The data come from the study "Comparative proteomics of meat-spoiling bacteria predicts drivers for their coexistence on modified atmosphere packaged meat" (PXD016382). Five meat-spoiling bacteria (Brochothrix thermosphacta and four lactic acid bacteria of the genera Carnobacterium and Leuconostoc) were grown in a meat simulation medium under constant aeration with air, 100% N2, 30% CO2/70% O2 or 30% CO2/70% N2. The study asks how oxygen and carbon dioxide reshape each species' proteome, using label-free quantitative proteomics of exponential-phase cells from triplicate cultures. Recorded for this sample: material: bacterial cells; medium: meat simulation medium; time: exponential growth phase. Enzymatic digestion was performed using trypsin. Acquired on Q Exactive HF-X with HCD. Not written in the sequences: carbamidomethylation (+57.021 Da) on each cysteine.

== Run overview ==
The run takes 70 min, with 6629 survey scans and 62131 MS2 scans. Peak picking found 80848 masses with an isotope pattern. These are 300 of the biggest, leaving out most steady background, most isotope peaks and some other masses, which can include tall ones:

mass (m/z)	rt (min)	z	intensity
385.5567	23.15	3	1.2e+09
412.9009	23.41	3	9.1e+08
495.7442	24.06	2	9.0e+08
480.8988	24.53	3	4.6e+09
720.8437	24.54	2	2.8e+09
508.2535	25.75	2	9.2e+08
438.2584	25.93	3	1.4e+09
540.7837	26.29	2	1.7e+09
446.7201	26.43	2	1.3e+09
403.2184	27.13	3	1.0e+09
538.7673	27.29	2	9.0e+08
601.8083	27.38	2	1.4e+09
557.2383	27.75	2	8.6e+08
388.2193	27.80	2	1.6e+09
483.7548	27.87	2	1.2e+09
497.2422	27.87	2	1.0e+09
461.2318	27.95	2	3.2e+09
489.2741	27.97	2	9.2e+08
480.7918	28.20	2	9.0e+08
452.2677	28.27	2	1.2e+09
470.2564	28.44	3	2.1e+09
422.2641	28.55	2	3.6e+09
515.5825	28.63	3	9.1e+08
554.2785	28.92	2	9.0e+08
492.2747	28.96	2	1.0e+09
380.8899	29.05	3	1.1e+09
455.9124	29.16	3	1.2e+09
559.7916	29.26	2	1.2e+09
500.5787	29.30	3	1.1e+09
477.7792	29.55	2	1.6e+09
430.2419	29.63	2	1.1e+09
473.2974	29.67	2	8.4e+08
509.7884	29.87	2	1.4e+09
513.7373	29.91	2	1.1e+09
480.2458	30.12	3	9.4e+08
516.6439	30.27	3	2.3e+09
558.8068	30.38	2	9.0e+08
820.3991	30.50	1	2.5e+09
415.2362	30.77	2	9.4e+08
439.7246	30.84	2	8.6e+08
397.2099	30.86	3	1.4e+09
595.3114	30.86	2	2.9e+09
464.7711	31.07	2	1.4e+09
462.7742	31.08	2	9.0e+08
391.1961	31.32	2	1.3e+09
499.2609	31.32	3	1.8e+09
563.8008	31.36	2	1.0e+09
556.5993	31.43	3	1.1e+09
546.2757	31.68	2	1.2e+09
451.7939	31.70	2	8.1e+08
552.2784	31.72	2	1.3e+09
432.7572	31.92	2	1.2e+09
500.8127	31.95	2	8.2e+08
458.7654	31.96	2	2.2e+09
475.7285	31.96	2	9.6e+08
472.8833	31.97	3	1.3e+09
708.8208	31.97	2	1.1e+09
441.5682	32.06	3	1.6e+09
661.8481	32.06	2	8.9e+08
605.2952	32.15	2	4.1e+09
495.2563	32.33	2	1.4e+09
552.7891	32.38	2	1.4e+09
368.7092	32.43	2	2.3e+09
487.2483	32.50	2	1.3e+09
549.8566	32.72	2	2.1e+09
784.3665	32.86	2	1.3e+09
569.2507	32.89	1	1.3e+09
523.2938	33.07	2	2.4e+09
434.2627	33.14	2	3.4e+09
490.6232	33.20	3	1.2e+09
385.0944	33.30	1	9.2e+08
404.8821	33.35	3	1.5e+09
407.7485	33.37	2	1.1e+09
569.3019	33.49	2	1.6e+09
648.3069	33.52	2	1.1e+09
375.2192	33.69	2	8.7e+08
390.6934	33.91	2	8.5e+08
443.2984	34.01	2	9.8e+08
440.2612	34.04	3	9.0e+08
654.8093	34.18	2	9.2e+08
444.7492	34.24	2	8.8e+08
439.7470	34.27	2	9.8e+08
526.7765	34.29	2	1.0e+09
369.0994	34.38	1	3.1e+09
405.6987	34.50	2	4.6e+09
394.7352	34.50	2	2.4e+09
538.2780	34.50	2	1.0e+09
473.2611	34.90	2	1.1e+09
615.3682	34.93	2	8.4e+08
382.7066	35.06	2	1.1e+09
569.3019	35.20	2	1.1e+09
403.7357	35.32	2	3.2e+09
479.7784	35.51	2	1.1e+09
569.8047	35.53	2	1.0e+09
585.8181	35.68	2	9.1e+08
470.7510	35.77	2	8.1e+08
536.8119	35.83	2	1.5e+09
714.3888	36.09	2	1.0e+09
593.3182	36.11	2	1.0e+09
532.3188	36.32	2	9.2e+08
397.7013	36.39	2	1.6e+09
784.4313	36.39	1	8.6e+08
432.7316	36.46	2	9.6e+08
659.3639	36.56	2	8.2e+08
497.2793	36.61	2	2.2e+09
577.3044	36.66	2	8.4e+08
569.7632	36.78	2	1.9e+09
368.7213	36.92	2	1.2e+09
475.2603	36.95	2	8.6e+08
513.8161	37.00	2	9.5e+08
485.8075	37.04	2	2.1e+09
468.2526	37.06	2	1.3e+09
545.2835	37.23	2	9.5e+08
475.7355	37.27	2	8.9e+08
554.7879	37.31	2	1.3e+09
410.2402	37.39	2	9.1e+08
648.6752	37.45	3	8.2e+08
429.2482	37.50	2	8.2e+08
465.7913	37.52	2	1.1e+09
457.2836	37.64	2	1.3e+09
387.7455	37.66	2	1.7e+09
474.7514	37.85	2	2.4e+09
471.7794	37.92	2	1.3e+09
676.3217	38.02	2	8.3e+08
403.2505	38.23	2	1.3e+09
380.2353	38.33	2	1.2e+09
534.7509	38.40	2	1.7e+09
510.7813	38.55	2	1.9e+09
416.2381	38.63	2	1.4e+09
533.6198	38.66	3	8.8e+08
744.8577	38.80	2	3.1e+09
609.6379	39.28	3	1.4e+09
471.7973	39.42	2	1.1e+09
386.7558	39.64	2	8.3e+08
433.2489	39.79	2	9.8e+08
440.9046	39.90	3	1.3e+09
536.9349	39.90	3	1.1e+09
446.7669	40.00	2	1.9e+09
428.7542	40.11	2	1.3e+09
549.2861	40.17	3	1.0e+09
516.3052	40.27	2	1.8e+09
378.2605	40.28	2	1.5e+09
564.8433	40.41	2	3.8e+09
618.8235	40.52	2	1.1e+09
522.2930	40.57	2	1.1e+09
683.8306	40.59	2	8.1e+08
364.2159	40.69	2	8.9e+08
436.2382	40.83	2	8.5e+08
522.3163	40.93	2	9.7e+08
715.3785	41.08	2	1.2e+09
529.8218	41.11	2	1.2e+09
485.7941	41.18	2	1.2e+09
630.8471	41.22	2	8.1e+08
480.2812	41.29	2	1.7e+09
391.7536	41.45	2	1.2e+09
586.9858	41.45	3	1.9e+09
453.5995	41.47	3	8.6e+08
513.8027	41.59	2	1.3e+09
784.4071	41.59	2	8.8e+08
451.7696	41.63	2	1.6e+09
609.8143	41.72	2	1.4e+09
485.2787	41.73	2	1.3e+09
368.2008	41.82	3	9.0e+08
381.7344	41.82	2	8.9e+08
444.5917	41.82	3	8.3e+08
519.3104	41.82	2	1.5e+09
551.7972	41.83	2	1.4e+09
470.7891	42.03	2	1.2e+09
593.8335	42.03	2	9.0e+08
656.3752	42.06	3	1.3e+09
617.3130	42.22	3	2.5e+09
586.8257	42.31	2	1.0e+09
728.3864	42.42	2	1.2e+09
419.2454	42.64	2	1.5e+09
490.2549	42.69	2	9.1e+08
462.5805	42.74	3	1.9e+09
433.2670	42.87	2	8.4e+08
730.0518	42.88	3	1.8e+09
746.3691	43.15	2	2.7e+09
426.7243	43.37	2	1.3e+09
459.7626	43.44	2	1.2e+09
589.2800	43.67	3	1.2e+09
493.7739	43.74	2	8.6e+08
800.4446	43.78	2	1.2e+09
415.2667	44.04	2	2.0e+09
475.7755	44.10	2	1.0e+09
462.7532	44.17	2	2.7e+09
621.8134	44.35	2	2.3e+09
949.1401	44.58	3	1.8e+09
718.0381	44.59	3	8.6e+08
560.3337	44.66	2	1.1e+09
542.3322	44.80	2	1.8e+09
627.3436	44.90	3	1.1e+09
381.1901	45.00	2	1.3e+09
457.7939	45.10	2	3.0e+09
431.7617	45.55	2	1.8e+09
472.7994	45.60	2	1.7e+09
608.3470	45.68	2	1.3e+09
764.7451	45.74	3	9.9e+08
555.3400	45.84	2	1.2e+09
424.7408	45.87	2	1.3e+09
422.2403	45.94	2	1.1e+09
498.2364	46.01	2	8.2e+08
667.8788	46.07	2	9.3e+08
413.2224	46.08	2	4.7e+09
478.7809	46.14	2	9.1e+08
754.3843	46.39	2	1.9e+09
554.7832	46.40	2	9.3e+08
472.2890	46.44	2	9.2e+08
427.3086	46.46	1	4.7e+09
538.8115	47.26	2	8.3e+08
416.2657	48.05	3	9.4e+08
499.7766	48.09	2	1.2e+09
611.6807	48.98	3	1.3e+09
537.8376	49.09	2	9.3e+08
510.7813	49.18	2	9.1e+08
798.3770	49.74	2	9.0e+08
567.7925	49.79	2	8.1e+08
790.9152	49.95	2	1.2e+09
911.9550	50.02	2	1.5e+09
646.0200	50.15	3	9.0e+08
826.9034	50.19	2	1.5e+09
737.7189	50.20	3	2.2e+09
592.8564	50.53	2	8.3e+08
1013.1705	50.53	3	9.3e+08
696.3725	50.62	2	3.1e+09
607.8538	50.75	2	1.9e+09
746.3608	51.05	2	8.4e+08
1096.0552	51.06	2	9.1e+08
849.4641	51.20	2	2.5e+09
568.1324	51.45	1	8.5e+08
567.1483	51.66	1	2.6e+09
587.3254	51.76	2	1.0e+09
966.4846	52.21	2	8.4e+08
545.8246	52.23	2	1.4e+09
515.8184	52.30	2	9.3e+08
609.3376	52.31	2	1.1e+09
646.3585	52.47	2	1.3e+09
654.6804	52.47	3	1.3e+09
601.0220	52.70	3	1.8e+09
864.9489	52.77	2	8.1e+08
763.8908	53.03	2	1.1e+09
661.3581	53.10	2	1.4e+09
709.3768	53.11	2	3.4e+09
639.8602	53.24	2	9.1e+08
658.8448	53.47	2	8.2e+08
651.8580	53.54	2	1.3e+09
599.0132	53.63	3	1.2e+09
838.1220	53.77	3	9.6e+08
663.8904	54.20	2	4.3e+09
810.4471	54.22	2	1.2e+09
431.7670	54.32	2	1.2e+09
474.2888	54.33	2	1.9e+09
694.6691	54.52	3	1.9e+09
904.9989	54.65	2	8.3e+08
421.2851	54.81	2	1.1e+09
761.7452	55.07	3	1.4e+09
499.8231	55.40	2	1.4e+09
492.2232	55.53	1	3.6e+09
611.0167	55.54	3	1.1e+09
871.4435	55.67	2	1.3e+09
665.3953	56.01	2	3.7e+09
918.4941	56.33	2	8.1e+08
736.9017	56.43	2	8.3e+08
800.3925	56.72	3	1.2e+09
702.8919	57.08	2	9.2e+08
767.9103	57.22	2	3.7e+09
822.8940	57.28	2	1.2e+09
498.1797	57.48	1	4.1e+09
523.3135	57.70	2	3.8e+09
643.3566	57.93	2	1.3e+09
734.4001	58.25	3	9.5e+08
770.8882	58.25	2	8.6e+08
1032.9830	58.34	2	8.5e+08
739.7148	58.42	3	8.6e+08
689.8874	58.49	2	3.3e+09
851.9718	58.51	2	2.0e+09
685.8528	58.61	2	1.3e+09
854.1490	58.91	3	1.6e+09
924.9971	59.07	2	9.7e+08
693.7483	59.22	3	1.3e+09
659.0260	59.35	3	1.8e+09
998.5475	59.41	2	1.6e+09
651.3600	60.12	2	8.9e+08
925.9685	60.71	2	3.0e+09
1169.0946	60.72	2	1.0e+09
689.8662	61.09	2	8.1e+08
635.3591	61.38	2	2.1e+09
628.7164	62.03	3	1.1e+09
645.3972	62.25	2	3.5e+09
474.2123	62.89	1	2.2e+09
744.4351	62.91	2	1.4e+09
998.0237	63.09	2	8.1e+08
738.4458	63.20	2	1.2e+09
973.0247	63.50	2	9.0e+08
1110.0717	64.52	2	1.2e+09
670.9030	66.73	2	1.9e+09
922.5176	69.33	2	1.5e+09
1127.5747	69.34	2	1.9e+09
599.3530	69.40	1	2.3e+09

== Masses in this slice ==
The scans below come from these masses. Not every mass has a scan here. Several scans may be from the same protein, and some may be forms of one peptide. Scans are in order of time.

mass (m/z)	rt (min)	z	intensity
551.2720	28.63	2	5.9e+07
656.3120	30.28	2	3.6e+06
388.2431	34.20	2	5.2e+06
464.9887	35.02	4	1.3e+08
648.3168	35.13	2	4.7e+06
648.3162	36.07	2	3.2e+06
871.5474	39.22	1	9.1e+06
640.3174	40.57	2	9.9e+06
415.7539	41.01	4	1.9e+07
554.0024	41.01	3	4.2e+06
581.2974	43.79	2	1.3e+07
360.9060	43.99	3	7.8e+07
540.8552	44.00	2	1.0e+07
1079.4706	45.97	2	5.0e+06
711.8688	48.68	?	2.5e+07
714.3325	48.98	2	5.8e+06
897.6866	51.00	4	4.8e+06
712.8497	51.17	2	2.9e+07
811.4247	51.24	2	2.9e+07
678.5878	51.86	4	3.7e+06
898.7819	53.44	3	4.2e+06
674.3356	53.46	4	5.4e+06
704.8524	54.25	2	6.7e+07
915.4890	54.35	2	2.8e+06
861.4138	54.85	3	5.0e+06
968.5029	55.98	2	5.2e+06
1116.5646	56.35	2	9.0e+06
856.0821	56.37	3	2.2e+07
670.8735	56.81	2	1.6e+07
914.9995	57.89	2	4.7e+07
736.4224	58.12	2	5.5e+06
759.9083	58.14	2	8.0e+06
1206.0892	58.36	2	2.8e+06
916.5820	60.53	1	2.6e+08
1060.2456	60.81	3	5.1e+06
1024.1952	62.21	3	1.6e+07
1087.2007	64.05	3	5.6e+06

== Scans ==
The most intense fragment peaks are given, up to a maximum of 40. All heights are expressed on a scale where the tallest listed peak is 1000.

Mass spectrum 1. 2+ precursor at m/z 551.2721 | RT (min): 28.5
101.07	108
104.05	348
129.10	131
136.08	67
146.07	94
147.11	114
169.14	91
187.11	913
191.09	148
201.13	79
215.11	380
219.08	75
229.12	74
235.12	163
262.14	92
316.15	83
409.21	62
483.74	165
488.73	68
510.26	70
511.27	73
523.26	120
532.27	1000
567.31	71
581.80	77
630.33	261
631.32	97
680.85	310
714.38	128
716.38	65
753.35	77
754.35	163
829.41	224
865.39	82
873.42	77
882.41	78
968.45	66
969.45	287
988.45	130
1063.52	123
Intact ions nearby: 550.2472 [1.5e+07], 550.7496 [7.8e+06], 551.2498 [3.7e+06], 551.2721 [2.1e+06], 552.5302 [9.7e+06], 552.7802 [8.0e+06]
Call: IDNQGYYTK
Assignment confidence: strong, 90%
From: Phosphopentomutase (deoB, A0AAW9K3T7)
Annotation: {"101.07": "immonium Q", "129.10": "y1-H2O", "136.08": "immonium Y", "147.11": "y1", "201.13": "a2", "229.12": "b2", "631.32": "y5", "873.42": "y7", "988.45": "y8"}
Another precursor seems to contribute: MSQNETFDK (2+, m/z 550.25): b2 219.08, y2 262.14, y3 409.21, y4 510.26, y6 753.35, y8 968.45

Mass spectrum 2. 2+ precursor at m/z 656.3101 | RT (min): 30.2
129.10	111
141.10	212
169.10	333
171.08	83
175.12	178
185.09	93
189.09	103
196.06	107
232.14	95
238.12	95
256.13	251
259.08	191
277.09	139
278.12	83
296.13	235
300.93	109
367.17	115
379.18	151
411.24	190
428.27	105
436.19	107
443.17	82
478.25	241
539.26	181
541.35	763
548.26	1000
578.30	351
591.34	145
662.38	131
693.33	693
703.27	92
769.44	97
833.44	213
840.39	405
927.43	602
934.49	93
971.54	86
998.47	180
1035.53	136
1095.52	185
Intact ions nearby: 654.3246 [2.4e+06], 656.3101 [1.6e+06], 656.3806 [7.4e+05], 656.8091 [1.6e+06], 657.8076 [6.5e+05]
Call: EM[Oxidation]TTGNAIVM[Oxidation]GR
Assignment confidence: strong, 90%
From: Dihydrofolate reductase (RAK27_17775, A0AAW9JY69)
Annotation: {"175.12": "y1", "232.14": "y2", "259.08": "b2-H2O", "277.09": "b2", "379.18": "y3", "478.25": "y4", "591.34": "y5", "662.38": "y6", "703.27": "b7-H2O", "769.44": "y8-CH4SO", "833.44": "y8", "934.49": "y9", "971.54": "y10-CH4SO", "1035.53": "y10"}

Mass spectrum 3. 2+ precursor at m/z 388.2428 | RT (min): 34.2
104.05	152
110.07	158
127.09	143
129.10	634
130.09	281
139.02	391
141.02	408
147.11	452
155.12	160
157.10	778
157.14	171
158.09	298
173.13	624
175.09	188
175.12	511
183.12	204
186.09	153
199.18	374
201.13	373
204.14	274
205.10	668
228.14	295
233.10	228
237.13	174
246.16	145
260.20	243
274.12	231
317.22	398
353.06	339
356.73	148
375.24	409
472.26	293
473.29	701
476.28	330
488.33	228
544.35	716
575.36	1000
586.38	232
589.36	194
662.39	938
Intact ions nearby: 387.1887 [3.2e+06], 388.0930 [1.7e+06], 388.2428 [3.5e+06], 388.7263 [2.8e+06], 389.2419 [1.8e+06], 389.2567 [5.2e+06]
Call: LSSLVTR
Assignment confidence: strong, 95%
From: MBL fold metallo-hydrolase (RAK27_07620, A0AAW9K4A8)
Annotation: {"158.09": "y1-NH3", "173.13": "a2", "175.12": "y1", "183.12": "b2-H2O", "201.13": "b2", "375.24": "y3", "488.33": "y4", "575.36": "y5", "662.39": "y6"}

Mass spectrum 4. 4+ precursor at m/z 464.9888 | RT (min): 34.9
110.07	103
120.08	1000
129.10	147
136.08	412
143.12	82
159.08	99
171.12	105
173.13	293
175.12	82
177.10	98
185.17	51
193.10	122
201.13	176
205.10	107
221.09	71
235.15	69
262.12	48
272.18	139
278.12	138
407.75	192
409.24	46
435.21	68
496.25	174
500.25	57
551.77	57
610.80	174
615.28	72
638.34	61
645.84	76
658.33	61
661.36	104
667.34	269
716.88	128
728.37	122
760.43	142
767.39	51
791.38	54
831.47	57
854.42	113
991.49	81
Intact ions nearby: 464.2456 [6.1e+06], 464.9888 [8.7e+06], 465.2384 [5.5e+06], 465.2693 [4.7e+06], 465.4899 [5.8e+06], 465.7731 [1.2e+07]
Call: unknown

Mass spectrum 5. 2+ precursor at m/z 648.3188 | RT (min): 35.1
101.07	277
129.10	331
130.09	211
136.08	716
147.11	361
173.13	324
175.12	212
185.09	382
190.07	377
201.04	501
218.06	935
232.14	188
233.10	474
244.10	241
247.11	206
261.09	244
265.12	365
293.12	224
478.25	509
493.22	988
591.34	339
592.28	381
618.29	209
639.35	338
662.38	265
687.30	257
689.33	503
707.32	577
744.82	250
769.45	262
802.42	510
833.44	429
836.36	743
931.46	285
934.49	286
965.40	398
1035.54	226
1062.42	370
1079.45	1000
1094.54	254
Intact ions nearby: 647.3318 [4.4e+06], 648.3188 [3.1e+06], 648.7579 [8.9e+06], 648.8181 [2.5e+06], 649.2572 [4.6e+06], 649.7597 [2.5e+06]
Relative to scan 2, the neutral mass is about 15.98 Da lighter. The peaks in common include that scan's y1, y2, y4, y5, y6, y8, y9 and y10.
Call: EMTTGNAIVM[Oxidation]GR
Assignment confidence: very strong, 99%
From: Dihydrofolate reductase (RAK27_17775, A0AAW9JY69)
Annotation: {"175.12": "y1", "232.14": "y2", "233.10": "a2", "261.09": "b2", "478.25": "y4", "591.34": "y5", "662.38": "y6", "769.45": "y8-CH4SO", "833.44": "y8", "934.49": "y9", "1035.54": "y10"}

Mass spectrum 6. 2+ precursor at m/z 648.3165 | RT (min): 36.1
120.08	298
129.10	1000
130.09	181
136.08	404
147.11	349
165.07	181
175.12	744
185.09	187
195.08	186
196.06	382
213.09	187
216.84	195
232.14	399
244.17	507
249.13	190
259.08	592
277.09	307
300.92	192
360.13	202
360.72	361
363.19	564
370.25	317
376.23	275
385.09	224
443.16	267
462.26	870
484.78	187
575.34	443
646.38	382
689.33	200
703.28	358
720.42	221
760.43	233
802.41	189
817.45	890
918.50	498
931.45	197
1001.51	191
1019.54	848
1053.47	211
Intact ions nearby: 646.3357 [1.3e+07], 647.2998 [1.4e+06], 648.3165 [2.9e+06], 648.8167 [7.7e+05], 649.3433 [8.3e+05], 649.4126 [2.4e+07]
Against scan 2, the neutral mass is about 15.99 Da lighter. The peaks in common include scan 2's b2, y1 and y2. Shifted by that mass: scan 2's y3 to 363.19, y4 to 462.26, y5 to 575.34, y6 to 646.38, y8 to 817.45.
Call: EM[Oxidation]TTGNAIVMGR
Assignment confidence: very strong, 99%
From: Dihydrofolate reductase (RAK27_17775, A0AAW9JY69)
Annotation: {"175.12": "y1", "213.09": "b2-CH4SO", "232.14": "y2", "259.08": "b2-H2O", "277.09": "b2", "360.13": "b3-H2O", "363.19": "y3", "462.26": "y4", "575.34": "y5", "646.38": "y6", "703.28": "b7-H2O", "760.43": "y7", "817.45": "y8", "918.50": "y9", "1019.54": "y10"}

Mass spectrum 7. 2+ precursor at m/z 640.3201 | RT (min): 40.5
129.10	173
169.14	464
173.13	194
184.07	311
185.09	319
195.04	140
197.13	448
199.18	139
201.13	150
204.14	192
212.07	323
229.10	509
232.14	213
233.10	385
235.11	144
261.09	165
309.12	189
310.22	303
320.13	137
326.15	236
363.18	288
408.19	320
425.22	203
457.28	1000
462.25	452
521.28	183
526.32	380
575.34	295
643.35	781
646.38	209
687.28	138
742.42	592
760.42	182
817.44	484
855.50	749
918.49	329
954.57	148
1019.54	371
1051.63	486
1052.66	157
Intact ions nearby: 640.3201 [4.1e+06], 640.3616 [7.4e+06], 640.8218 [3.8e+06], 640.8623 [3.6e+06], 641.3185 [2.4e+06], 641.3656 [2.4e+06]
Relative to scan 6, the neutral mass is about 15.99 Da lighter. Shared peaks include scan 6's y3, y4, y5, y6, y7, y8, y9 and y10. Shifted by that mass: scan 6's b2 to 261.09.
Call: EMTTGNAIVMGR
Assignment confidence: very strong, 99%
From: Dihydrofolate reductase (RAK27_17775, A0AAW9JY69)
Annotation: {"232.14": "y2", "233.10": "a2", "261.09": "b2", "363.18": "y3", "462.25": "y4", "575.34": "y5", "646.38": "y6", "687.28": "b7-H2O", "760.42": "y7", "817.44": "y8", "918.49": "y9", "1019.54": "y10"}

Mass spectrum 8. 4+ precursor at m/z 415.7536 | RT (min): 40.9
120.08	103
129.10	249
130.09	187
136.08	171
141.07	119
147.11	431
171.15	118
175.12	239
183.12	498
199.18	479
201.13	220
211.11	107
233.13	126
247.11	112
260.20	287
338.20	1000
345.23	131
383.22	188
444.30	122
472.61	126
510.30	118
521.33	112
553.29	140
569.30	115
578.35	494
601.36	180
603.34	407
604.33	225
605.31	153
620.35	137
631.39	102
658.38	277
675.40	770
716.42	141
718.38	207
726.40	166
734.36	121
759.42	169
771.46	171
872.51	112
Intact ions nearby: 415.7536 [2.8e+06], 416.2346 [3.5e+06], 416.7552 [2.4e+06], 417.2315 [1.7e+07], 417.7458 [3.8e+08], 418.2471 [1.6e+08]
Call: IIARPYLGTPGAFKR
Assignment confidence: strong, 90%
From: Phosphopentomutase (deoB, A0AAW9K3T7)
Annotation: {"120.08": "immonium F", "136.08": "immonium Y", "175.12": "y1", "199.18": "a2", "338.20": "y6^2", "521.33": "y4", "578.35": "y5", "658.38": "y6-NH3", "675.40": "y6", "759.42": "y7-NH3"}

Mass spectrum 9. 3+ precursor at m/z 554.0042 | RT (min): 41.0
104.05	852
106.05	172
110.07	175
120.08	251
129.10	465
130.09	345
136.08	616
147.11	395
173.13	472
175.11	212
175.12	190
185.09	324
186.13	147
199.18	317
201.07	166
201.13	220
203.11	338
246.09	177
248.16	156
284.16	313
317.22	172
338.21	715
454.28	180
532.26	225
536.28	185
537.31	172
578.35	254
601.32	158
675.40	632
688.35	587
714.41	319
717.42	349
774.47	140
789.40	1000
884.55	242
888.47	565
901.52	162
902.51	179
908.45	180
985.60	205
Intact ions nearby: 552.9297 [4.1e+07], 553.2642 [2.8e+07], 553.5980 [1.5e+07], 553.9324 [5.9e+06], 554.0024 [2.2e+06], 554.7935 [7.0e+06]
Same neutral mass as scan 8, in a different charge state and at about the same time. Shared peaks include that scan's y1, y5, y6 and y6^2.
Call: IIARPYLGTPGAFKR
Assignment confidence: strong, 90%
From: Phosphopentomutase (deoB, A0AAW9K3T7)
Annotation: {"120.08": "immonium F", "136.08": "immonium Y", "175.12": "y1", "199.18": "a2", "338.21": "y6^2", "578.35": "y5", "675.40": "y6", "717.42": "y13^2", "884.55": "b8", "985.60": "b9"}

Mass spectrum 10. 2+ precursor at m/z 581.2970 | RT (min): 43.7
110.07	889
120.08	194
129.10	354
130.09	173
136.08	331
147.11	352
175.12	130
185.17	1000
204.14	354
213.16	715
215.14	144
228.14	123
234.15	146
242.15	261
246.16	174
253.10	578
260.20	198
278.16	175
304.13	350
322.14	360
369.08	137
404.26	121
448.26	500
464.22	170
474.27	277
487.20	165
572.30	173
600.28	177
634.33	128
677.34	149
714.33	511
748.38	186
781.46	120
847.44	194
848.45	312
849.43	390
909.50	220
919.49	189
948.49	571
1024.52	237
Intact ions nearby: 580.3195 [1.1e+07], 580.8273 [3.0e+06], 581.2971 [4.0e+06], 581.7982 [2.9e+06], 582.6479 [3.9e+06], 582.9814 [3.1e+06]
Call: HDYALNPFGK
Assignment confidence: very strong, 99%
From: Phosphopentomutase (deoB, A0AAW9K3T7)
Annotation: {"110.07": "immonium H", "120.08": "immonium F", "129.10": "y1-H2O", "130.09": "y1-NH3", "136.08": "immonium Y", "147.11": "y1", "204.14": "y2", "253.10": "b2", "448.26": "y4", "487.20": "b4", "600.28": "b5", "714.33": "b6", "909.50": "y8", "1024.52": "y9"}
Another precursor seems to contribute: IVVTNGIADMK (2+, m/z 580.83): b2 213.16, y2 278.16, y4 464.22, y6 634.33, y7 748.38, y8 849.43, y9 948.49

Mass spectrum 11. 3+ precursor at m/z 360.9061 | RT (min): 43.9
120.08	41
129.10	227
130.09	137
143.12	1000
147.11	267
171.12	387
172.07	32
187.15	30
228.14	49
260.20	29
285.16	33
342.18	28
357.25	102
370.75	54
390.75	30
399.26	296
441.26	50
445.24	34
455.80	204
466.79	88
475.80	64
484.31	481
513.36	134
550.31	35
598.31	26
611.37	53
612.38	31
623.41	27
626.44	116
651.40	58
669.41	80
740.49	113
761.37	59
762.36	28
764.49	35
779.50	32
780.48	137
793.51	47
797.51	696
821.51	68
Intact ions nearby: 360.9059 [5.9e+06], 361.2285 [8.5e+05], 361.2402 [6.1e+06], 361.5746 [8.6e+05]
Call: LGLGNIRPLK
Assignment confidence: very strong, 99%
From: Phosphopentomutase (deoB, A0AAW9K3T7)
Annotation: {"129.10": "y1-H2O", "130.09": "y1-NH3", "143.12": "a2", "147.11": "y1", "171.12": "b2", "172.07": "int. GN", "228.14": "int. NI", "260.20": "y2", "285.16": "int. LGN", "342.18": "int. GLGN", "357.25": "y3", "370.75": "y6^2", "390.75": "y7-NH3^2", "399.26": "y7^2", "441.26": "int. GNIR", "455.80": "y8^2", "475.80": "y9-NH3^2", "484.31": "y9^2", "513.36": "y4", "626.44": "y5", "740.49": "y6", "780.48": "y7-NH3", "793.51": "a8", "797.51": "y7", "821.51": "b8"}

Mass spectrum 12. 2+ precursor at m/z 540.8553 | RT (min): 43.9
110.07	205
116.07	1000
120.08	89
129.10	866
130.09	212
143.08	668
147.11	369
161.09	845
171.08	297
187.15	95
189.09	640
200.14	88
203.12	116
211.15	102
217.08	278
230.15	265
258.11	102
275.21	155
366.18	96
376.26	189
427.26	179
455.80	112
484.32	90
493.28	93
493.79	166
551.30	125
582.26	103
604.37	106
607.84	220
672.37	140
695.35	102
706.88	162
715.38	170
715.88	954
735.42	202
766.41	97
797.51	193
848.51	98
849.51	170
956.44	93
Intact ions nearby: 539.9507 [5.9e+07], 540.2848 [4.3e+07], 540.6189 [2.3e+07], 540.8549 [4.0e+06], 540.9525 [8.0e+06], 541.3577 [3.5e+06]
Same neutral mass as scan 11, in a different charge state and at about the same time. Shared peaks include scan 11's y1, y7 and y8^2.
Call: LGLGNIRPLK
Assignment confidence: strong, 90%
From: Phosphopentomutase (deoB, A0AAW9K3T7)
Annotation: {"130.09": "y1-NH3", "147.11": "y1", "455.80": "y8^2", "797.51": "y7"}

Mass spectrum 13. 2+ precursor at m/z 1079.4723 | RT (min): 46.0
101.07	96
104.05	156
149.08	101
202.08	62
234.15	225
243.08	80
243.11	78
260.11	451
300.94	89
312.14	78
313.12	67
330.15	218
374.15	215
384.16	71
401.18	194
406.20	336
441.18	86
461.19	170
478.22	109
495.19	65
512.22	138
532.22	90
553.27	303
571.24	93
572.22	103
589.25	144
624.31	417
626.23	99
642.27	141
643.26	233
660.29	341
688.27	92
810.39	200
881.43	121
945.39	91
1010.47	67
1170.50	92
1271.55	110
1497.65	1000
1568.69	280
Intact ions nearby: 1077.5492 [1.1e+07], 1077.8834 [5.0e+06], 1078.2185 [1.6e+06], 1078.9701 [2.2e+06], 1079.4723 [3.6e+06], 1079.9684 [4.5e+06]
Call: MQNSQAPETCEAWAFGDSK selected as M+1
Assignment confidence: very strong, 99%
From: ASCH domain-containing protein (RAK27_02920, A0AAW9K1E6)
Annotation: {"101.07": "immonium Q", "104.05": "immonium M", "202.08": "int. NS", "234.15": "y2", "243.08": "b2-NH3", "243.11": "int. QN", "260.11": "b2", "312.14": "int. QNS-H2O", "330.15": "int. QNS", "374.15": "b3", "401.18": "int. NSQA", "406.20": "y4", "461.19": "b4", "553.27": "y5", "571.24": "b5-H2O", "572.22": "b5-NH3", "589.25": "b5", "624.31": "y6", "642.27": "b6-H2O", "643.26": "b6-NH3", "660.29": "b6", "688.27": "int. PETCEA", "810.39": "y7", "881.43": "y8", "1010.47": "y9", "1170.50": "y10", "1271.55": "y11", "1497.65": "y13", "1568.69": "y14"}

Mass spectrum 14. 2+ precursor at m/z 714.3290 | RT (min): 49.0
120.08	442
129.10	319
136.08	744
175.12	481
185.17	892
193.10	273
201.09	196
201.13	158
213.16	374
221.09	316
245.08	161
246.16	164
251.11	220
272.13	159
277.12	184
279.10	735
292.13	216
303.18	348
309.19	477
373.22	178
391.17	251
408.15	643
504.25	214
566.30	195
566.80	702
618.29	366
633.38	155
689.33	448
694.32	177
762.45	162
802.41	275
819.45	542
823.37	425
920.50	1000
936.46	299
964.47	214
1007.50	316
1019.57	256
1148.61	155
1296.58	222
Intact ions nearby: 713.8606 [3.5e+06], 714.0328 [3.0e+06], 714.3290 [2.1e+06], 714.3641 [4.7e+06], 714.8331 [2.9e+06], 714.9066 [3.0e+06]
Call: GYAEAIEEFDQR
Assignment confidence: strong, 90%
From: Phosphopentomutase (deoB, A0AAW9K3T7)
Annotation: {"120.08": "immonium F", "136.08": "immonium Y", "175.12": "y1", "193.10": "a2", "221.09": "b2", "272.13": "int. AEA", "292.13": "b3", "303.18": "y2", "391.17": "int. FDQ", "504.25": "y8^2", "694.32": "y5", "823.37": "y6", "936.46": "y7", "1007.50": "y8"}
Another precursor seems to contribute: YDEVTGETILMR (2+, m/z 713.86): b2 279.10, b3 408.15, y5 633.38, y7 819.45, y8 920.50, y9 1019.57, y10 1148.61

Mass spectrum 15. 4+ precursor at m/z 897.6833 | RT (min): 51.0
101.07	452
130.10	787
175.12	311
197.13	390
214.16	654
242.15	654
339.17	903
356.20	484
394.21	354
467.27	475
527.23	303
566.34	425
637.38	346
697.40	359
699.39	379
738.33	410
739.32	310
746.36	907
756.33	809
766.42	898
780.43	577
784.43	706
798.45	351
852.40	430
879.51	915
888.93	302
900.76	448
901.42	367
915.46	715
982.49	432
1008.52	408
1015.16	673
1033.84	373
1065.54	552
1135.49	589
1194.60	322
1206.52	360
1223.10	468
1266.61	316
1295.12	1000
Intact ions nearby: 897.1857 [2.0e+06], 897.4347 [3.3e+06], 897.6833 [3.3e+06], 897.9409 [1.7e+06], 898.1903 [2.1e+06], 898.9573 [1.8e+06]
Call: QLNMGPDIQGSGEENSVTELEKDDKGDFYTIR selected as M+2
Assignment confidence: moderate, 75%
Alternative assignments: QLNMGPDIQ[Deamidated]GSGEENSVTELEKDDKGDFYTIR selected as M+1 [very weak, 5%]; anything else [very weak, 20%]
From: Lipoprotein (RAK27_05920, A0AAW9JRP6)
Annotation (first sequence): {"101.07": "a1", "175.12": "y1", "214.16": "a2", "242.15": "b2", "339.17": "b3-NH3", "356.20": "b3", "527.23": "b5-NH3", "699.39": "y5", "738.33": "b7-H2O", "739.32": "b7-NH3", "852.40": "b8-NH3", "915.46": "y15^2", "1008.52": "y17^2", "1033.84": "y28^3", "1065.54": "y18^2", "1223.10": "y21^2", "1266.61": "y22^2", "1295.12": "y23^2"}

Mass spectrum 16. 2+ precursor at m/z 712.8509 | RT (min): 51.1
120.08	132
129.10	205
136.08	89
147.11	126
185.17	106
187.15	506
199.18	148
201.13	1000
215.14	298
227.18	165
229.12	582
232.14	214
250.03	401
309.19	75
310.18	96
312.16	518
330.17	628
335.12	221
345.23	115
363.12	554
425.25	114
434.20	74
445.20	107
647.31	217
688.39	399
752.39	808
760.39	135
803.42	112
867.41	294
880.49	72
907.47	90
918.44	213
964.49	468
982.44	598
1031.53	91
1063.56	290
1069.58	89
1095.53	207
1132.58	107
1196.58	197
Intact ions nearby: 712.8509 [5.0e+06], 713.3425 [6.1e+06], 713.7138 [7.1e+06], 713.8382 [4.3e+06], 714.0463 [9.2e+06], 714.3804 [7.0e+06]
Call: DITLDDPYM[Oxidation]IGR
Assignment confidence: very strong, 99%
From: Phosphopentomutase (deoB, A0AAW9K3T7)
Annotation: {"136.08": "immonium Y", "187.15": "int. IT-CO", "201.13": "a2", "215.14": "int. IT", "229.12": "b2", "232.14": "y2", "312.16": "b3-H2O", "330.17": "b3", "345.23": "y3", "425.25": "b4-H2O", "445.20": "int. TLDD", "688.39": "y6-CH4SO", "752.39": "y6", "803.42": "y7-CH4SO", "867.41": "y7", "918.44": "y8-CH4SO", "982.44": "y8", "1031.53": "y9-CH4SO", "1095.53": "y9", "1132.58": "y10-CH4SO", "1196.58": "y10"}

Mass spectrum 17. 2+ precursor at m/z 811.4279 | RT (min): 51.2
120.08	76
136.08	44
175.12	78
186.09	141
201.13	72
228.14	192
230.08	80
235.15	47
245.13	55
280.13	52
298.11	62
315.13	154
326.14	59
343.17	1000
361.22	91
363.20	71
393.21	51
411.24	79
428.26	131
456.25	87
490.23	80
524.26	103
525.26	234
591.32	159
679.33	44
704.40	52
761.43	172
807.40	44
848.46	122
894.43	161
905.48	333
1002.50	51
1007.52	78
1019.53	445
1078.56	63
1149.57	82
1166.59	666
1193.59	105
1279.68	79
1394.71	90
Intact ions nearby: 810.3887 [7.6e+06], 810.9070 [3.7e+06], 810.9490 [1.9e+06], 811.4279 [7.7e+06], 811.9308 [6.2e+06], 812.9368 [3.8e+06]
Call: INDIFNGSGITESVR
Assignment confidence: very strong, 99%
From: Phosphopentomutase (deoB, A0AAW9K3T7)
Annotation: {"120.08": "immonium F", "175.12": "y1", "228.14": "b2", "230.08": "int. ND", "326.14": "b3-NH3", "343.17": "b3", "361.22": "y3", "456.25": "b4", "591.32": "y5", "704.40": "y6", "761.43": "y7", "848.46": "y8", "905.48": "y9", "1002.50": "y10-NH3", "1019.53": "y10", "1149.57": "y11-NH3", "1166.59": "y11", "1279.68": "y12", "1394.71": "y13"}

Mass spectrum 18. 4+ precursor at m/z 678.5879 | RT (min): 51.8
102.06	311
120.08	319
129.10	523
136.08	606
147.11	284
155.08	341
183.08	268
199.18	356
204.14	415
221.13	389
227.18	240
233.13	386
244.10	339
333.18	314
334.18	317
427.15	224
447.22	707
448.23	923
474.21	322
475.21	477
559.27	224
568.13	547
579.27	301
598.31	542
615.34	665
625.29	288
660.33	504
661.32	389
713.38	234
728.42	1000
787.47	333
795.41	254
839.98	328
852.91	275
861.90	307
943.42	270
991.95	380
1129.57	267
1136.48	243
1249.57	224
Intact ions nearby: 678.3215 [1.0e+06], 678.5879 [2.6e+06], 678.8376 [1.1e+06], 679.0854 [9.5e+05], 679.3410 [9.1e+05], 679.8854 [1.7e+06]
Call: KIVCNLPYSGTEVLEDFGEHQM[Oxidation]K selected as M+1
Assignment confidence: strong, 90%
From: Phosphopentomutase (deoB, A0AAW9K3T7)
Annotation: {"102.06": "immonium E", "120.08": "immonium F", "129.10": "y1-H2O", "136.08": "immonium Y", "147.11": "y1", "559.27": "y4", "598.31": "b5-NH3", "615.34": "b5", "625.29": "y10^2", "728.42": "b6", "861.90": "y15^2", "943.42": "y16^2", "991.95": "y17^2", "1136.48": "y9", "1249.57": "y10"}

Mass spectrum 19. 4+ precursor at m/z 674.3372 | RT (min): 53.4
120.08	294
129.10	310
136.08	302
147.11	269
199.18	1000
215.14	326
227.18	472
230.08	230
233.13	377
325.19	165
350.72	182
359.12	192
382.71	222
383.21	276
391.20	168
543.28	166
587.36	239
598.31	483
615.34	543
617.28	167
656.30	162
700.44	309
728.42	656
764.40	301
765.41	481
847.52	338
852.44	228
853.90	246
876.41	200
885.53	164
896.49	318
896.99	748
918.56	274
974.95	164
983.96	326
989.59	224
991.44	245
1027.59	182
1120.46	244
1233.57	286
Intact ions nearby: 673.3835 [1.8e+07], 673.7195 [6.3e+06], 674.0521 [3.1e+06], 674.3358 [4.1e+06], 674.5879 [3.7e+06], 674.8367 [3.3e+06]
Call: KIVCNLPYSGTEVLEDFGEHQMK
Assignment confidence: strong, 90%
From: Phosphopentomutase (deoB, A0AAW9K3T7)
Annotation: {"120.08": "immonium F", "129.10": "y1-H2O", "136.08": "immonium Y", "147.11": "y1", "325.19": "int. NLP", "543.28": "y4", "598.31": "b5-NH3", "615.34": "b5", "617.28": "y10^2", "656.30": "y17^3", "728.42": "b6", "852.44": "b15^2", "853.90": "y15^2", "876.41": "y7", "974.95": "y17-H2O^2", "983.96": "y17^2", "991.44": "y8", "1233.57": "y10"}
Another precursor seems to contribute: DNEAAFLAGVAAAK (2+, m/z 674.36): b2 230.08, b3 359.12, y7 587.36, y8 700.44, y11 989.59

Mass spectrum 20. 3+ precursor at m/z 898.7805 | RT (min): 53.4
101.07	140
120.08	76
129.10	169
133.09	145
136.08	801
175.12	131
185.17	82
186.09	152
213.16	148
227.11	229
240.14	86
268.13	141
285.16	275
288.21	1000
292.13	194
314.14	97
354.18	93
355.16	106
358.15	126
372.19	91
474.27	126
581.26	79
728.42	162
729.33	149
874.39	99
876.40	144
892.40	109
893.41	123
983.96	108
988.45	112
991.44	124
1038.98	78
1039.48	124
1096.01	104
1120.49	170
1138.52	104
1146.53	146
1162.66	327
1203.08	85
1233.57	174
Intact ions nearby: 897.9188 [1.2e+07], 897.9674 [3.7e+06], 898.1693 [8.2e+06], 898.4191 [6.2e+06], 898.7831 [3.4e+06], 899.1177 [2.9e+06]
Same neutral mass as scan 19, at another charge and at about the same time. Recurring here: scan 19's b6, y8, y10 and y17^2.
Call: KIVCNLPYSGTEVLEDFGEHQMK
Assignment confidence: strong, 90%
From: Phosphopentomutase (deoB, A0AAW9K3T7)
Annotation: {"101.07": "immonium Q", "120.08": "immonium F", "129.10": "y1-H2O", "136.08": "immonium Y", "728.42": "b6", "983.96": "y17^2", "991.44": "y8", "1120.49": "y9", "1233.57": "y10"}

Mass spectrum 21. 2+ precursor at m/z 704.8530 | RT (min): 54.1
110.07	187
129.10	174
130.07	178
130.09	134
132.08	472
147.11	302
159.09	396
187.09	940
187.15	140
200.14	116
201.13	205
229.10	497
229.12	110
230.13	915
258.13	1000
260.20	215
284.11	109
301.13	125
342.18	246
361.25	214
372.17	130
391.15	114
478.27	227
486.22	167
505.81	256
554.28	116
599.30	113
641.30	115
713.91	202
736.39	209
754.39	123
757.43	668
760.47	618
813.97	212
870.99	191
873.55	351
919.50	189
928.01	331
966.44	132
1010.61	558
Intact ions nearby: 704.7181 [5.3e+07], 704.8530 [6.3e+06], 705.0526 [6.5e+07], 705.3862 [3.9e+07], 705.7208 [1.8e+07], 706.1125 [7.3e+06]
Against scan 16, the neutral mass is about 16.00 Da lighter. Shared peaks include that scan's b2. Moved by the same mass: that scan's y6 to 736.39, y8 to 966.44.
Call: DITLDDPYMIGR
Assignment confidence: strong, 90%
From: Phosphopentomutase (deoB, A0AAW9K3T7)
Annotation: {"201.13": "a2", "229.12": "b2", "736.39": "y6", "966.44": "y8"}

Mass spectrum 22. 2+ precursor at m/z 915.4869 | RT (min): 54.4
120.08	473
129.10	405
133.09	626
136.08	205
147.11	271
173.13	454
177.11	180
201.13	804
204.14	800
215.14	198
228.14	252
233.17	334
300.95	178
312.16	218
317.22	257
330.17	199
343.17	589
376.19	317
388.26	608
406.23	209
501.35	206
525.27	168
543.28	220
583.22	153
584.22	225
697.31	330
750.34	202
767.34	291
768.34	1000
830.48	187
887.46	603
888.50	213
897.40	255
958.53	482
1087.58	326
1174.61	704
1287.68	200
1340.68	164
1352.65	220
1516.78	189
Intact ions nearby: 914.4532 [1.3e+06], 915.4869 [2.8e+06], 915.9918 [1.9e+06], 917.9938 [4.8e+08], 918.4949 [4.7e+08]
Call: TVLNDLSEAGN[Deamidated]DVIAIGK
Assignment confidence: strong, 95%
From: Phosphopentomutase (deoB, A0AAW9K3T7)
Annotation: {"129.10": "y1-H2O", "147.11": "y1", "173.13": "a2", "201.13": "b2", "204.14": "y2", "312.16": "int. LSE-H2O", "317.22": "y3", "330.17": "int. LSE", "343.17": "int. LND", "388.26": "y4", "501.35": "y5", "525.27": "b5-H2O", "543.28": "b5", "830.48": "y8", "958.53": "y10", "1087.58": "y11", "1174.61": "y12", "1516.78": "y15"}

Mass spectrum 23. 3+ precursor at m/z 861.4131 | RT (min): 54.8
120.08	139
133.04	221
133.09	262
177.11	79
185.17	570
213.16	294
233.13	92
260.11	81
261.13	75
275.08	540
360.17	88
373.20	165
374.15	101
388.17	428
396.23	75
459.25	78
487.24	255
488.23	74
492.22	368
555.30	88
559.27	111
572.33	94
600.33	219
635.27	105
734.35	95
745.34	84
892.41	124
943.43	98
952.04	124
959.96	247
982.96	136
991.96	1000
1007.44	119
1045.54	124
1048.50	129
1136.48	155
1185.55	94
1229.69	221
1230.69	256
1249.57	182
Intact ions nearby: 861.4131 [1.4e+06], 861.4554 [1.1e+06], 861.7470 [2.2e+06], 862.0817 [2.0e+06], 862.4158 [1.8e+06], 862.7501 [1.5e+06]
Call: IVCNLPYSGTEVLEDFGEHQM[Oxidation]K
Assignment confidence: very strong, 99%
From: Phosphopentomutase (deoB, A0AAW9K3T7)
Annotation: {"120.08": "immonium F", "133.04": "immonium C(cam)", "185.17": "a2", "213.16": "b2", "233.13": "int. PY-CO", "260.11": "int. VC", "261.13": "int. PY", "275.08": "int. CN", "373.20": "b3", "374.15": "int. VCN", "388.17": "int. CNL", "459.25": "a4", "487.24": "b4", "559.27": "y4", "572.33": "a5", "600.33": "b5", "635.27": "int. PYSGTE", "745.34": "y6", "892.41": "y7", "943.43": "y16^2", "959.96": "y17-CH4SO^2", "982.96": "y17-H2O^2", "991.96": "y17^2", "1007.44": "y8", "1048.50": "y18^2", "1136.48": "y9", "1185.55": "y20^2", "1249.57": "y10"}

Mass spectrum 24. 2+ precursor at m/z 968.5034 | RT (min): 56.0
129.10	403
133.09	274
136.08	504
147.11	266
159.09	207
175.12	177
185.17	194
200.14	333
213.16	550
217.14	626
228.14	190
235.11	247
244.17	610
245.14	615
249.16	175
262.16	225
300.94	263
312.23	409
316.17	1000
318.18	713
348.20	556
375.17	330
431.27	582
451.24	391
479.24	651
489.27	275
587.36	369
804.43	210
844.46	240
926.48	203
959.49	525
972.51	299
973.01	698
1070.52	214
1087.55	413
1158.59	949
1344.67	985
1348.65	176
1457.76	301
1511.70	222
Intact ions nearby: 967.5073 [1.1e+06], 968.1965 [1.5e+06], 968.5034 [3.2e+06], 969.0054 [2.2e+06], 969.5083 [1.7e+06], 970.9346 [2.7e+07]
Call: MIAYLWAQDEQGVIGNK
Assignment confidence: very strong, 99%
From: Dihydrofolate reductase (RAK27_17775, A0AAW9JY69)
Annotation: {"129.10": "y1-H2O", "136.08": "immonium Y", "147.11": "y1", "159.09": "immonium W", "185.17": "int. VI-CO", "213.16": "int. VI", "217.14": "a2", "235.11": "int. AY", "245.14": "b2", "316.17": "b3", "318.18": "y3", "348.20": "int. IAY", "431.27": "y4", "451.24": "a4", "479.24": "b4", "587.36": "y6", "844.46": "y8", "959.49": "y9", "1070.52": "y10-NH3", "1087.55": "y10", "1158.59": "y11", "1344.67": "y12", "1457.76": "y13"}

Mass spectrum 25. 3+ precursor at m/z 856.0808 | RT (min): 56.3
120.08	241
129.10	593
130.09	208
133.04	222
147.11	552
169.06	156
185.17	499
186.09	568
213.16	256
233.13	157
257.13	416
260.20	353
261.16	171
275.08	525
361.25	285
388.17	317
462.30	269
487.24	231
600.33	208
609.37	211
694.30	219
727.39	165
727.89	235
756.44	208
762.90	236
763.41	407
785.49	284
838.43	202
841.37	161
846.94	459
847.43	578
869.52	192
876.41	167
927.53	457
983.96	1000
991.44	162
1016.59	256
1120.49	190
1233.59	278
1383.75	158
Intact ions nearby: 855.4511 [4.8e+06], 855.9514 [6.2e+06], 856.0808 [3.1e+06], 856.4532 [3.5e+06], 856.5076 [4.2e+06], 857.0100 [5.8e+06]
Compared with scan 23, this peptide measures about 16.00 Da lighter. Shared peaks include scan 23's b2, b4 and b5. Shifted by that mass, divided by the ion's charge: that scan's y7 to 876.41, y8 to 991.44, y9 to 1120.49, y17^2 to 983.96.
Call: IVCNLPYSGTEVLEDFGEHQMK
Assignment confidence: strong, 90%
From: Phosphopentomutase (deoB, A0AAW9K3T7)
Annotation: {"120.08": "immonium F", "129.10": "y1-H2O", "130.09": "y1-NH3", "133.04": "immonium C(cam)", "147.11": "y1", "185.17": "a2", "213.16": "b2", "388.17": "int. CNL", "487.24": "b4", "600.33": "b5", "876.41": "y7", "983.96": "y17^2", "991.44": "y8", "1120.49": "y9"}
Another precursor seems to contribute: GQAADNHFLFFTTLK (2+, m/z 855.45): b2 186.09, b3 257.13, y2 260.20, y3 361.25, y4 462.30, y5 609.37, b7 694.30, y6 756.44, b8 841.37, y7 869.52, y8 1016.59

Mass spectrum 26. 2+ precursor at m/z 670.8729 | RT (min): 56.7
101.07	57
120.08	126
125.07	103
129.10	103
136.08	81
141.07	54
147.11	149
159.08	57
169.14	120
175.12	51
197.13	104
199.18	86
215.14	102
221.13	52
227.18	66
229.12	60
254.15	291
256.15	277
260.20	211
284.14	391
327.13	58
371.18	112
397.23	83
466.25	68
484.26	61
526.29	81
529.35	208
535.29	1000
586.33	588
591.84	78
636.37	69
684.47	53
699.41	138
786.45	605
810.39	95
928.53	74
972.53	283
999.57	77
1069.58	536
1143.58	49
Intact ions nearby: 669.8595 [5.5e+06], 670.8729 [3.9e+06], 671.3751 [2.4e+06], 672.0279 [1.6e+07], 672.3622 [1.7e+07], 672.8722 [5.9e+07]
Call: GTLPWSLPNDLK
Assignment confidence: very strong, 99%
From: Dihydrofolate reductase (RAK27_17775, A0AAW9JY69)
Annotation: {"129.10": "y1-H2O", "141.07": "b2-H2O", "147.11": "y1", "159.08": "b2", "197.13": "int. TL-H2O", "215.14": "int. TL", "229.12": "int. DL", "254.15": "b3-H2O", "256.15": "int. PW-CO", "260.20": "y2", "284.14": "int. PW", "327.13": "int. PND", "371.18": "int. PWS", "397.23": "int. LPW", "484.26": "int. LPWS", "526.29": "y9-H2O^2", "535.29": "y9^2", "586.33": "y5", "591.84": "y10^2", "699.41": "y6", "786.45": "y7", "972.53": "y8", "1069.58": "y9"}

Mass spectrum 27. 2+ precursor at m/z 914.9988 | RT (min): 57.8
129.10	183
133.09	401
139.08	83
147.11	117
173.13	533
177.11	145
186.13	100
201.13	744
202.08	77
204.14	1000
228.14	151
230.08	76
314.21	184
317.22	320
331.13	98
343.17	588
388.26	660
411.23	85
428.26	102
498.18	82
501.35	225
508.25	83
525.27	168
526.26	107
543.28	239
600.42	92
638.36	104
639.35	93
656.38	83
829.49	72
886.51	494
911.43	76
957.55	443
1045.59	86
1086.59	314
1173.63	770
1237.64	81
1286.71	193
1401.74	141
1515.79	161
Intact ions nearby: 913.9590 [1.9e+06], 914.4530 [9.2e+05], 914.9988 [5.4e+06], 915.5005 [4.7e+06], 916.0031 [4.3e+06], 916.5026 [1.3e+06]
Against scan 22, this peptide measures about 0.98 Da lighter. Recurring here: that scan's b2, b5, y1, y2, y3, y4 and y5. Shifted by that mass: scan 22's y8 to 829.49, y10 to 957.55, y11 to 1086.59, y12 to 1173.63, y15 to 1515.79.
Call: TVLNDLSEAGNDVIAIGK
Assignment confidence: very strong, 99%
From: Phosphopentomutase (deoB, A0AAW9K3T7)
Annotation: {"129.10": "y1-H2O", "147.11": "y1", "173.13": "a2", "186.13": "y2-H2O", "201.13": "b2", "202.08": "int. ND-CO", "204.14": "y2", "228.14": "int. LN", "230.08": "int. ND", "314.21": "b3", "317.22": "y3", "343.17": "int. LND", "388.26": "y4", "411.23": "b4-NH3", "428.26": "b4", "501.35": "y5", "525.27": "b5-H2O", "526.26": "b5-NH3", "543.28": "b5", "600.42": "y6", "638.36": "b6-H2O", "639.35": "b6-NH3", "656.38": "b6", "829.49": "y8", "886.51": "y9", "957.55": "y10", "1086.59": "y11", "1173.63": "y12", "1286.71": "y13", "1401.74": "y14", "1515.79": "y15"}

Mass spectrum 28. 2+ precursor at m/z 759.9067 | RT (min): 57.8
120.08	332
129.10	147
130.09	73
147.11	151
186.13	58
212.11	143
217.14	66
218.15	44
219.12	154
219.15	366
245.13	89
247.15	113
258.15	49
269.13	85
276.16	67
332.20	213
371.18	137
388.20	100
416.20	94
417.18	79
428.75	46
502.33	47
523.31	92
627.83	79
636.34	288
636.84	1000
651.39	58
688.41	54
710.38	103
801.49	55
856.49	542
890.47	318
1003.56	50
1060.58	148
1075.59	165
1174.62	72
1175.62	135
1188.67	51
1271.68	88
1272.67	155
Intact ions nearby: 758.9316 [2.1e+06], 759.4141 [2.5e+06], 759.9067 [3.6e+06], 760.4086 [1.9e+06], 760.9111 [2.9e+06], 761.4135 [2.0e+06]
Call: VFPN[Deamidated]GFPQELLEK
Assignment confidence: very strong, 98%
From: Phosphopentomutase (deoB, A0AAW9K3T7)
Annotation: {"120.08": "immonium F", "129.10": "y1-H2O", "130.09": "y1-NH3", "147.11": "y1", "217.14": "int. FP-CO", "219.15": "a2", "245.13": "int. FP", "247.15": "b2", "258.15": "y2-H2O", "276.16": "y2", "417.18": "int. FPN[Deamidated]G", "428.75": "y7^2", "502.33": "y4", "627.83": "y11-H2O^2", "636.84": "y11^2", "710.38": "y12^2", "856.49": "y7", "1003.56": "y8", "1060.58": "y9", "1175.62": "y10", "1272.67": "y11"}

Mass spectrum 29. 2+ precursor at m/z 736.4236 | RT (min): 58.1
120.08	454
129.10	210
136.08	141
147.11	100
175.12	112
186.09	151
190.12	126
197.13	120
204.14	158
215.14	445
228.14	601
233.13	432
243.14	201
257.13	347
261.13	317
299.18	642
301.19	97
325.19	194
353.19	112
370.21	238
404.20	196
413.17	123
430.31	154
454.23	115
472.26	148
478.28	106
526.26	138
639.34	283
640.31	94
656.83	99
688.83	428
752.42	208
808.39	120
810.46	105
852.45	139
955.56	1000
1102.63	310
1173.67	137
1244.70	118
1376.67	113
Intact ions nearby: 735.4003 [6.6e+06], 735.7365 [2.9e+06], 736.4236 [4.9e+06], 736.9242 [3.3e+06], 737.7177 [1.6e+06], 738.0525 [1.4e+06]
Call: INAAFPDAEILIGK
Assignment confidence: very strong, 99%
From: MBL fold metallo-hydrolase (RAK27_07620, A0AAW9K4A8)
Annotation: {"120.08": "immonium F", "129.10": "y1-H2O", "147.11": "y1", "186.09": "int. NA", "204.14": "y2", "215.14": "int. EI-CO", "228.14": "b2", "243.14": "int. EI", "257.13": "int. NAA", "299.18": "b3", "353.19": "b4-NH3", "370.21": "b4", "404.20": "int. NAAF", "413.17": "int. PDAE", "430.31": "y4", "478.28": "y9^2", "526.26": "int. PDAEI", "639.34": "int. PDAEIL", "955.56": "y9", "1102.63": "y10", "1173.67": "y11", "1244.70": "y12"}

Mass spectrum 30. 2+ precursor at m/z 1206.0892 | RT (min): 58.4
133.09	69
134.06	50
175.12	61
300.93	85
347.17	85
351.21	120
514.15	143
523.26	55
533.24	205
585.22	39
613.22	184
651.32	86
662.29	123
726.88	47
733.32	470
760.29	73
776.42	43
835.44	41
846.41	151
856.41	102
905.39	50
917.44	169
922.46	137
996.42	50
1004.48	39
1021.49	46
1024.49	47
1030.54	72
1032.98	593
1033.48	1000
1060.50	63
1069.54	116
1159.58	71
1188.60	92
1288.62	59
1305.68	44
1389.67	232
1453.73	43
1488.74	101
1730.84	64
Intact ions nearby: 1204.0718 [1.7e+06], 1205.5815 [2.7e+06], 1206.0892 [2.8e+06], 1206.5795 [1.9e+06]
Call: VTTCAFNQVTEELAIAEGEGDR selected as M+1
Assignment confidence: very strong, 99%
From: ASCH domain-containing protein (RAK27_02920, A0AAW9K1E6)
Annotation: {"175.12": "y1", "347.17": "y3", "533.24": "b5", "662.29": "y6", "733.32": "y7", "846.41": "y8", "905.39": "b8-NH3", "917.44": "y9", "1004.48": "b9-NH3", "1021.49": "b9", "1030.54": "y10", "1159.58": "y11", "1288.62": "y12", "1389.67": "y13", "1488.74": "y14", "1730.84": "y16"}

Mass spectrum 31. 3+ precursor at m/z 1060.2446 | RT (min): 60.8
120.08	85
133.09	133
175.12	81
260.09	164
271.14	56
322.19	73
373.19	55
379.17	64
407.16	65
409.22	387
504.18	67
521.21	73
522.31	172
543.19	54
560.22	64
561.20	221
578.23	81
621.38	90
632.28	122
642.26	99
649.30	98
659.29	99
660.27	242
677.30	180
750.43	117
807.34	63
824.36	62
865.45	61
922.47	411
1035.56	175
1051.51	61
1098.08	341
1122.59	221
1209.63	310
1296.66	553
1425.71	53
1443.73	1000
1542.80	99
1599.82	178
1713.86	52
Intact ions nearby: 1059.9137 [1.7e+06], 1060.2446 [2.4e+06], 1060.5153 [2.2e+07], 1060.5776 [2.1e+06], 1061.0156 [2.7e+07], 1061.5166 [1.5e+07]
Call: no peptide assigned

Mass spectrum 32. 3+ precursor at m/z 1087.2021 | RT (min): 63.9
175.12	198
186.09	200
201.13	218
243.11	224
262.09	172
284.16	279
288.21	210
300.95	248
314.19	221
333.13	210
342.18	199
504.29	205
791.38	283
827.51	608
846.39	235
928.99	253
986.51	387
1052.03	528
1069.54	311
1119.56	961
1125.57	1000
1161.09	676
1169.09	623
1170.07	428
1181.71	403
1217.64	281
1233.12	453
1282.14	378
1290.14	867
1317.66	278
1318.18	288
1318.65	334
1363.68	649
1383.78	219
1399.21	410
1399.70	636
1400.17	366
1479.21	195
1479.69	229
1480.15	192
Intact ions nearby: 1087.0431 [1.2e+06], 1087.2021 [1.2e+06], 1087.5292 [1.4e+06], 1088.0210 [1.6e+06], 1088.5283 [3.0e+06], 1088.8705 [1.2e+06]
Call: VTTCAFNQVTEELAIAEGEGDRTLEYWR selected as M+1
Assignment confidence: strong, 90%
From: ASCH domain-containing protein (RAK27_02920, A0AAW9K1E6)
Annotation: {"175.12": "y1", "201.13": "b2", "284.16": "b3-H2O", "333.13": "int. TCA", "791.38": "y13^2", "1119.56": "y19^2", "1169.09": "y20^2", "1233.12": "y21^2", "1290.14": "y22^2", "1363.68": "y23^2", "1399.21": "y24^2", "1479.21": "y25^2"}

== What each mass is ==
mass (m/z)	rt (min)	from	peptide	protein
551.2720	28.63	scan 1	IDNQGYYTK	deoB
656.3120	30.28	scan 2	EM[Oxidation]TTGNAIVM[Oxidation]GR	Dihydrofolate reductase (A0AAW9JY69)
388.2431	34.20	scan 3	LSSLVTR	MBL fold metallo-hydrolase (A0AAW9K4A8)
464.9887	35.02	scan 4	no label	-
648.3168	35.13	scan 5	EMTTGNAIVM[Oxidation]GR	Dihydrofolate reductase (A0AAW9JY69)
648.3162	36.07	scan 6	EM[Oxidation]TTGNAIVMGR	Dihydrofolate reductase (A0AAW9JY69)
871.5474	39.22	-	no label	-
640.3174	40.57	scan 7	EMTTGNAIVMGR	Dihydrofolate reductase (A0AAW9JY69)
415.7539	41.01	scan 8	IIARPYLGTPGAFKR	deoB
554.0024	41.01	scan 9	IIARPYLGTPGAFKR	deoB
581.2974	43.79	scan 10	HDYALNPFGK	deoB
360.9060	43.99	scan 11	LGLGNIRPLK	deoB
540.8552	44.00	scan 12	LGLGNIRPLK	deoB
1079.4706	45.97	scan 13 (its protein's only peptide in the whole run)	MQNSQAPETCEAWAFGDSK selected as M+1	ASCH domain-containing protein (A0AAW9K1E6) (rests on one peptide)
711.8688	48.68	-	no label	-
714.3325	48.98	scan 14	GYAEAIEEFDQR	deoB
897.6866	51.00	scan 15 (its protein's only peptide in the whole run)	QLNMGPDIQGSGEENSVTELEKDDKGDFYTIR selected as M+2 (uncertain)	Lipoprotein (A0AAW9JRP6) (rests on one peptide)
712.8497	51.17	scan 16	DITLDDPYM[Oxidation]IGR	deoB
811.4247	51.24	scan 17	INDIFNGSGITESVR	deoB
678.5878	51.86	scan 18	KIVCNLPYSGTEVLEDFGEHQM[Oxidation]K selected as M+1	deoB
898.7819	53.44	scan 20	KIVCNLPYSGTEVLEDFGEHQMK	deoB
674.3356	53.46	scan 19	KIVCNLPYSGTEVLEDFGEHQMK	deoB
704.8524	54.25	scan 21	DITLDDPYMIGR	deoB
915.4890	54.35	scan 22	TVLNDLSEAGN[Deamidated]DVIAIGK	deoB
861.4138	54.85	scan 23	IVCNLPYSGTEVLEDFGEHQM[Oxidation]K	deoB
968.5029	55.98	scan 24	MIAYLWAQDEQGVIGNK	Dihydrofolate reductase (A0AAW9JY69)
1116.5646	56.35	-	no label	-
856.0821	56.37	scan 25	IVCNLPYSGTEVLEDFGEHQMK	deoB
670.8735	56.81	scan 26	GTLPWSLPNDLK	Dihydrofolate reductase (A0AAW9JY69)
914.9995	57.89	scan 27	TVLNDLSEAGNDVIAIGK	deoB
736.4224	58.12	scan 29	INAAFPDAEILIGK	MBL fold metallo-hydrolase (A0AAW9K4A8)
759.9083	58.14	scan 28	VFPN[Deamidated]GFPQELLEK	deoB
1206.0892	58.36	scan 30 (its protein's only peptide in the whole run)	VTTCAFNQVTEELAIAEGEGDR selected as M+1	ASCH domain-containing protein (A0AAW9K1E6) (rests on one peptide)
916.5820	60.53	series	probably an ethoxylated polymer, one of a series 44.026 Da apart in neutral mass	-
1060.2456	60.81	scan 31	no label	-
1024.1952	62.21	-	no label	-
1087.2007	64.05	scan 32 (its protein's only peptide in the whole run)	VTTCAFNQVTEELAIAEGEGDRTLEYWR selected as M+1	ASCH domain-containing protein (A0AAW9K1E6) (rests on one peptide)

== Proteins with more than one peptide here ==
- Scans 1, 8, 9, 10, 11, 12, 14, 16, 17, 18, 19, 20, 21, 22, 23, 25, 27 and 28: 11 peptides of Phosphopentomutase (deoB, A0AAW9K3T7). These scans cover residues 50-59, 65-73, 101-113, 121-143, 180-206, 211-253 and 295-306 of its 389 residues.
- Scans 2, 5, 6, 7, 24 and 26: 3 peptides of Dihydrofolate reductase (RAK27_17775, A0AAW9JY69). These scans cover residues 1-29 and 33-44 of its 162 residues.
- Scans 3 and 29: 2 peptides of MBL fold metallo-hydrolase (RAK27_07620, A0AAW9K4A8). These scans cover residues 76-89 and 221-227 of its 233 residues.
- Scans 13, 30 and 32: 3 peptides of ASCH domain-containing protein (RAK27_02920, A0AAW9K1E6). These scans cover residues 1-19 and 76-103 of its 138 residues.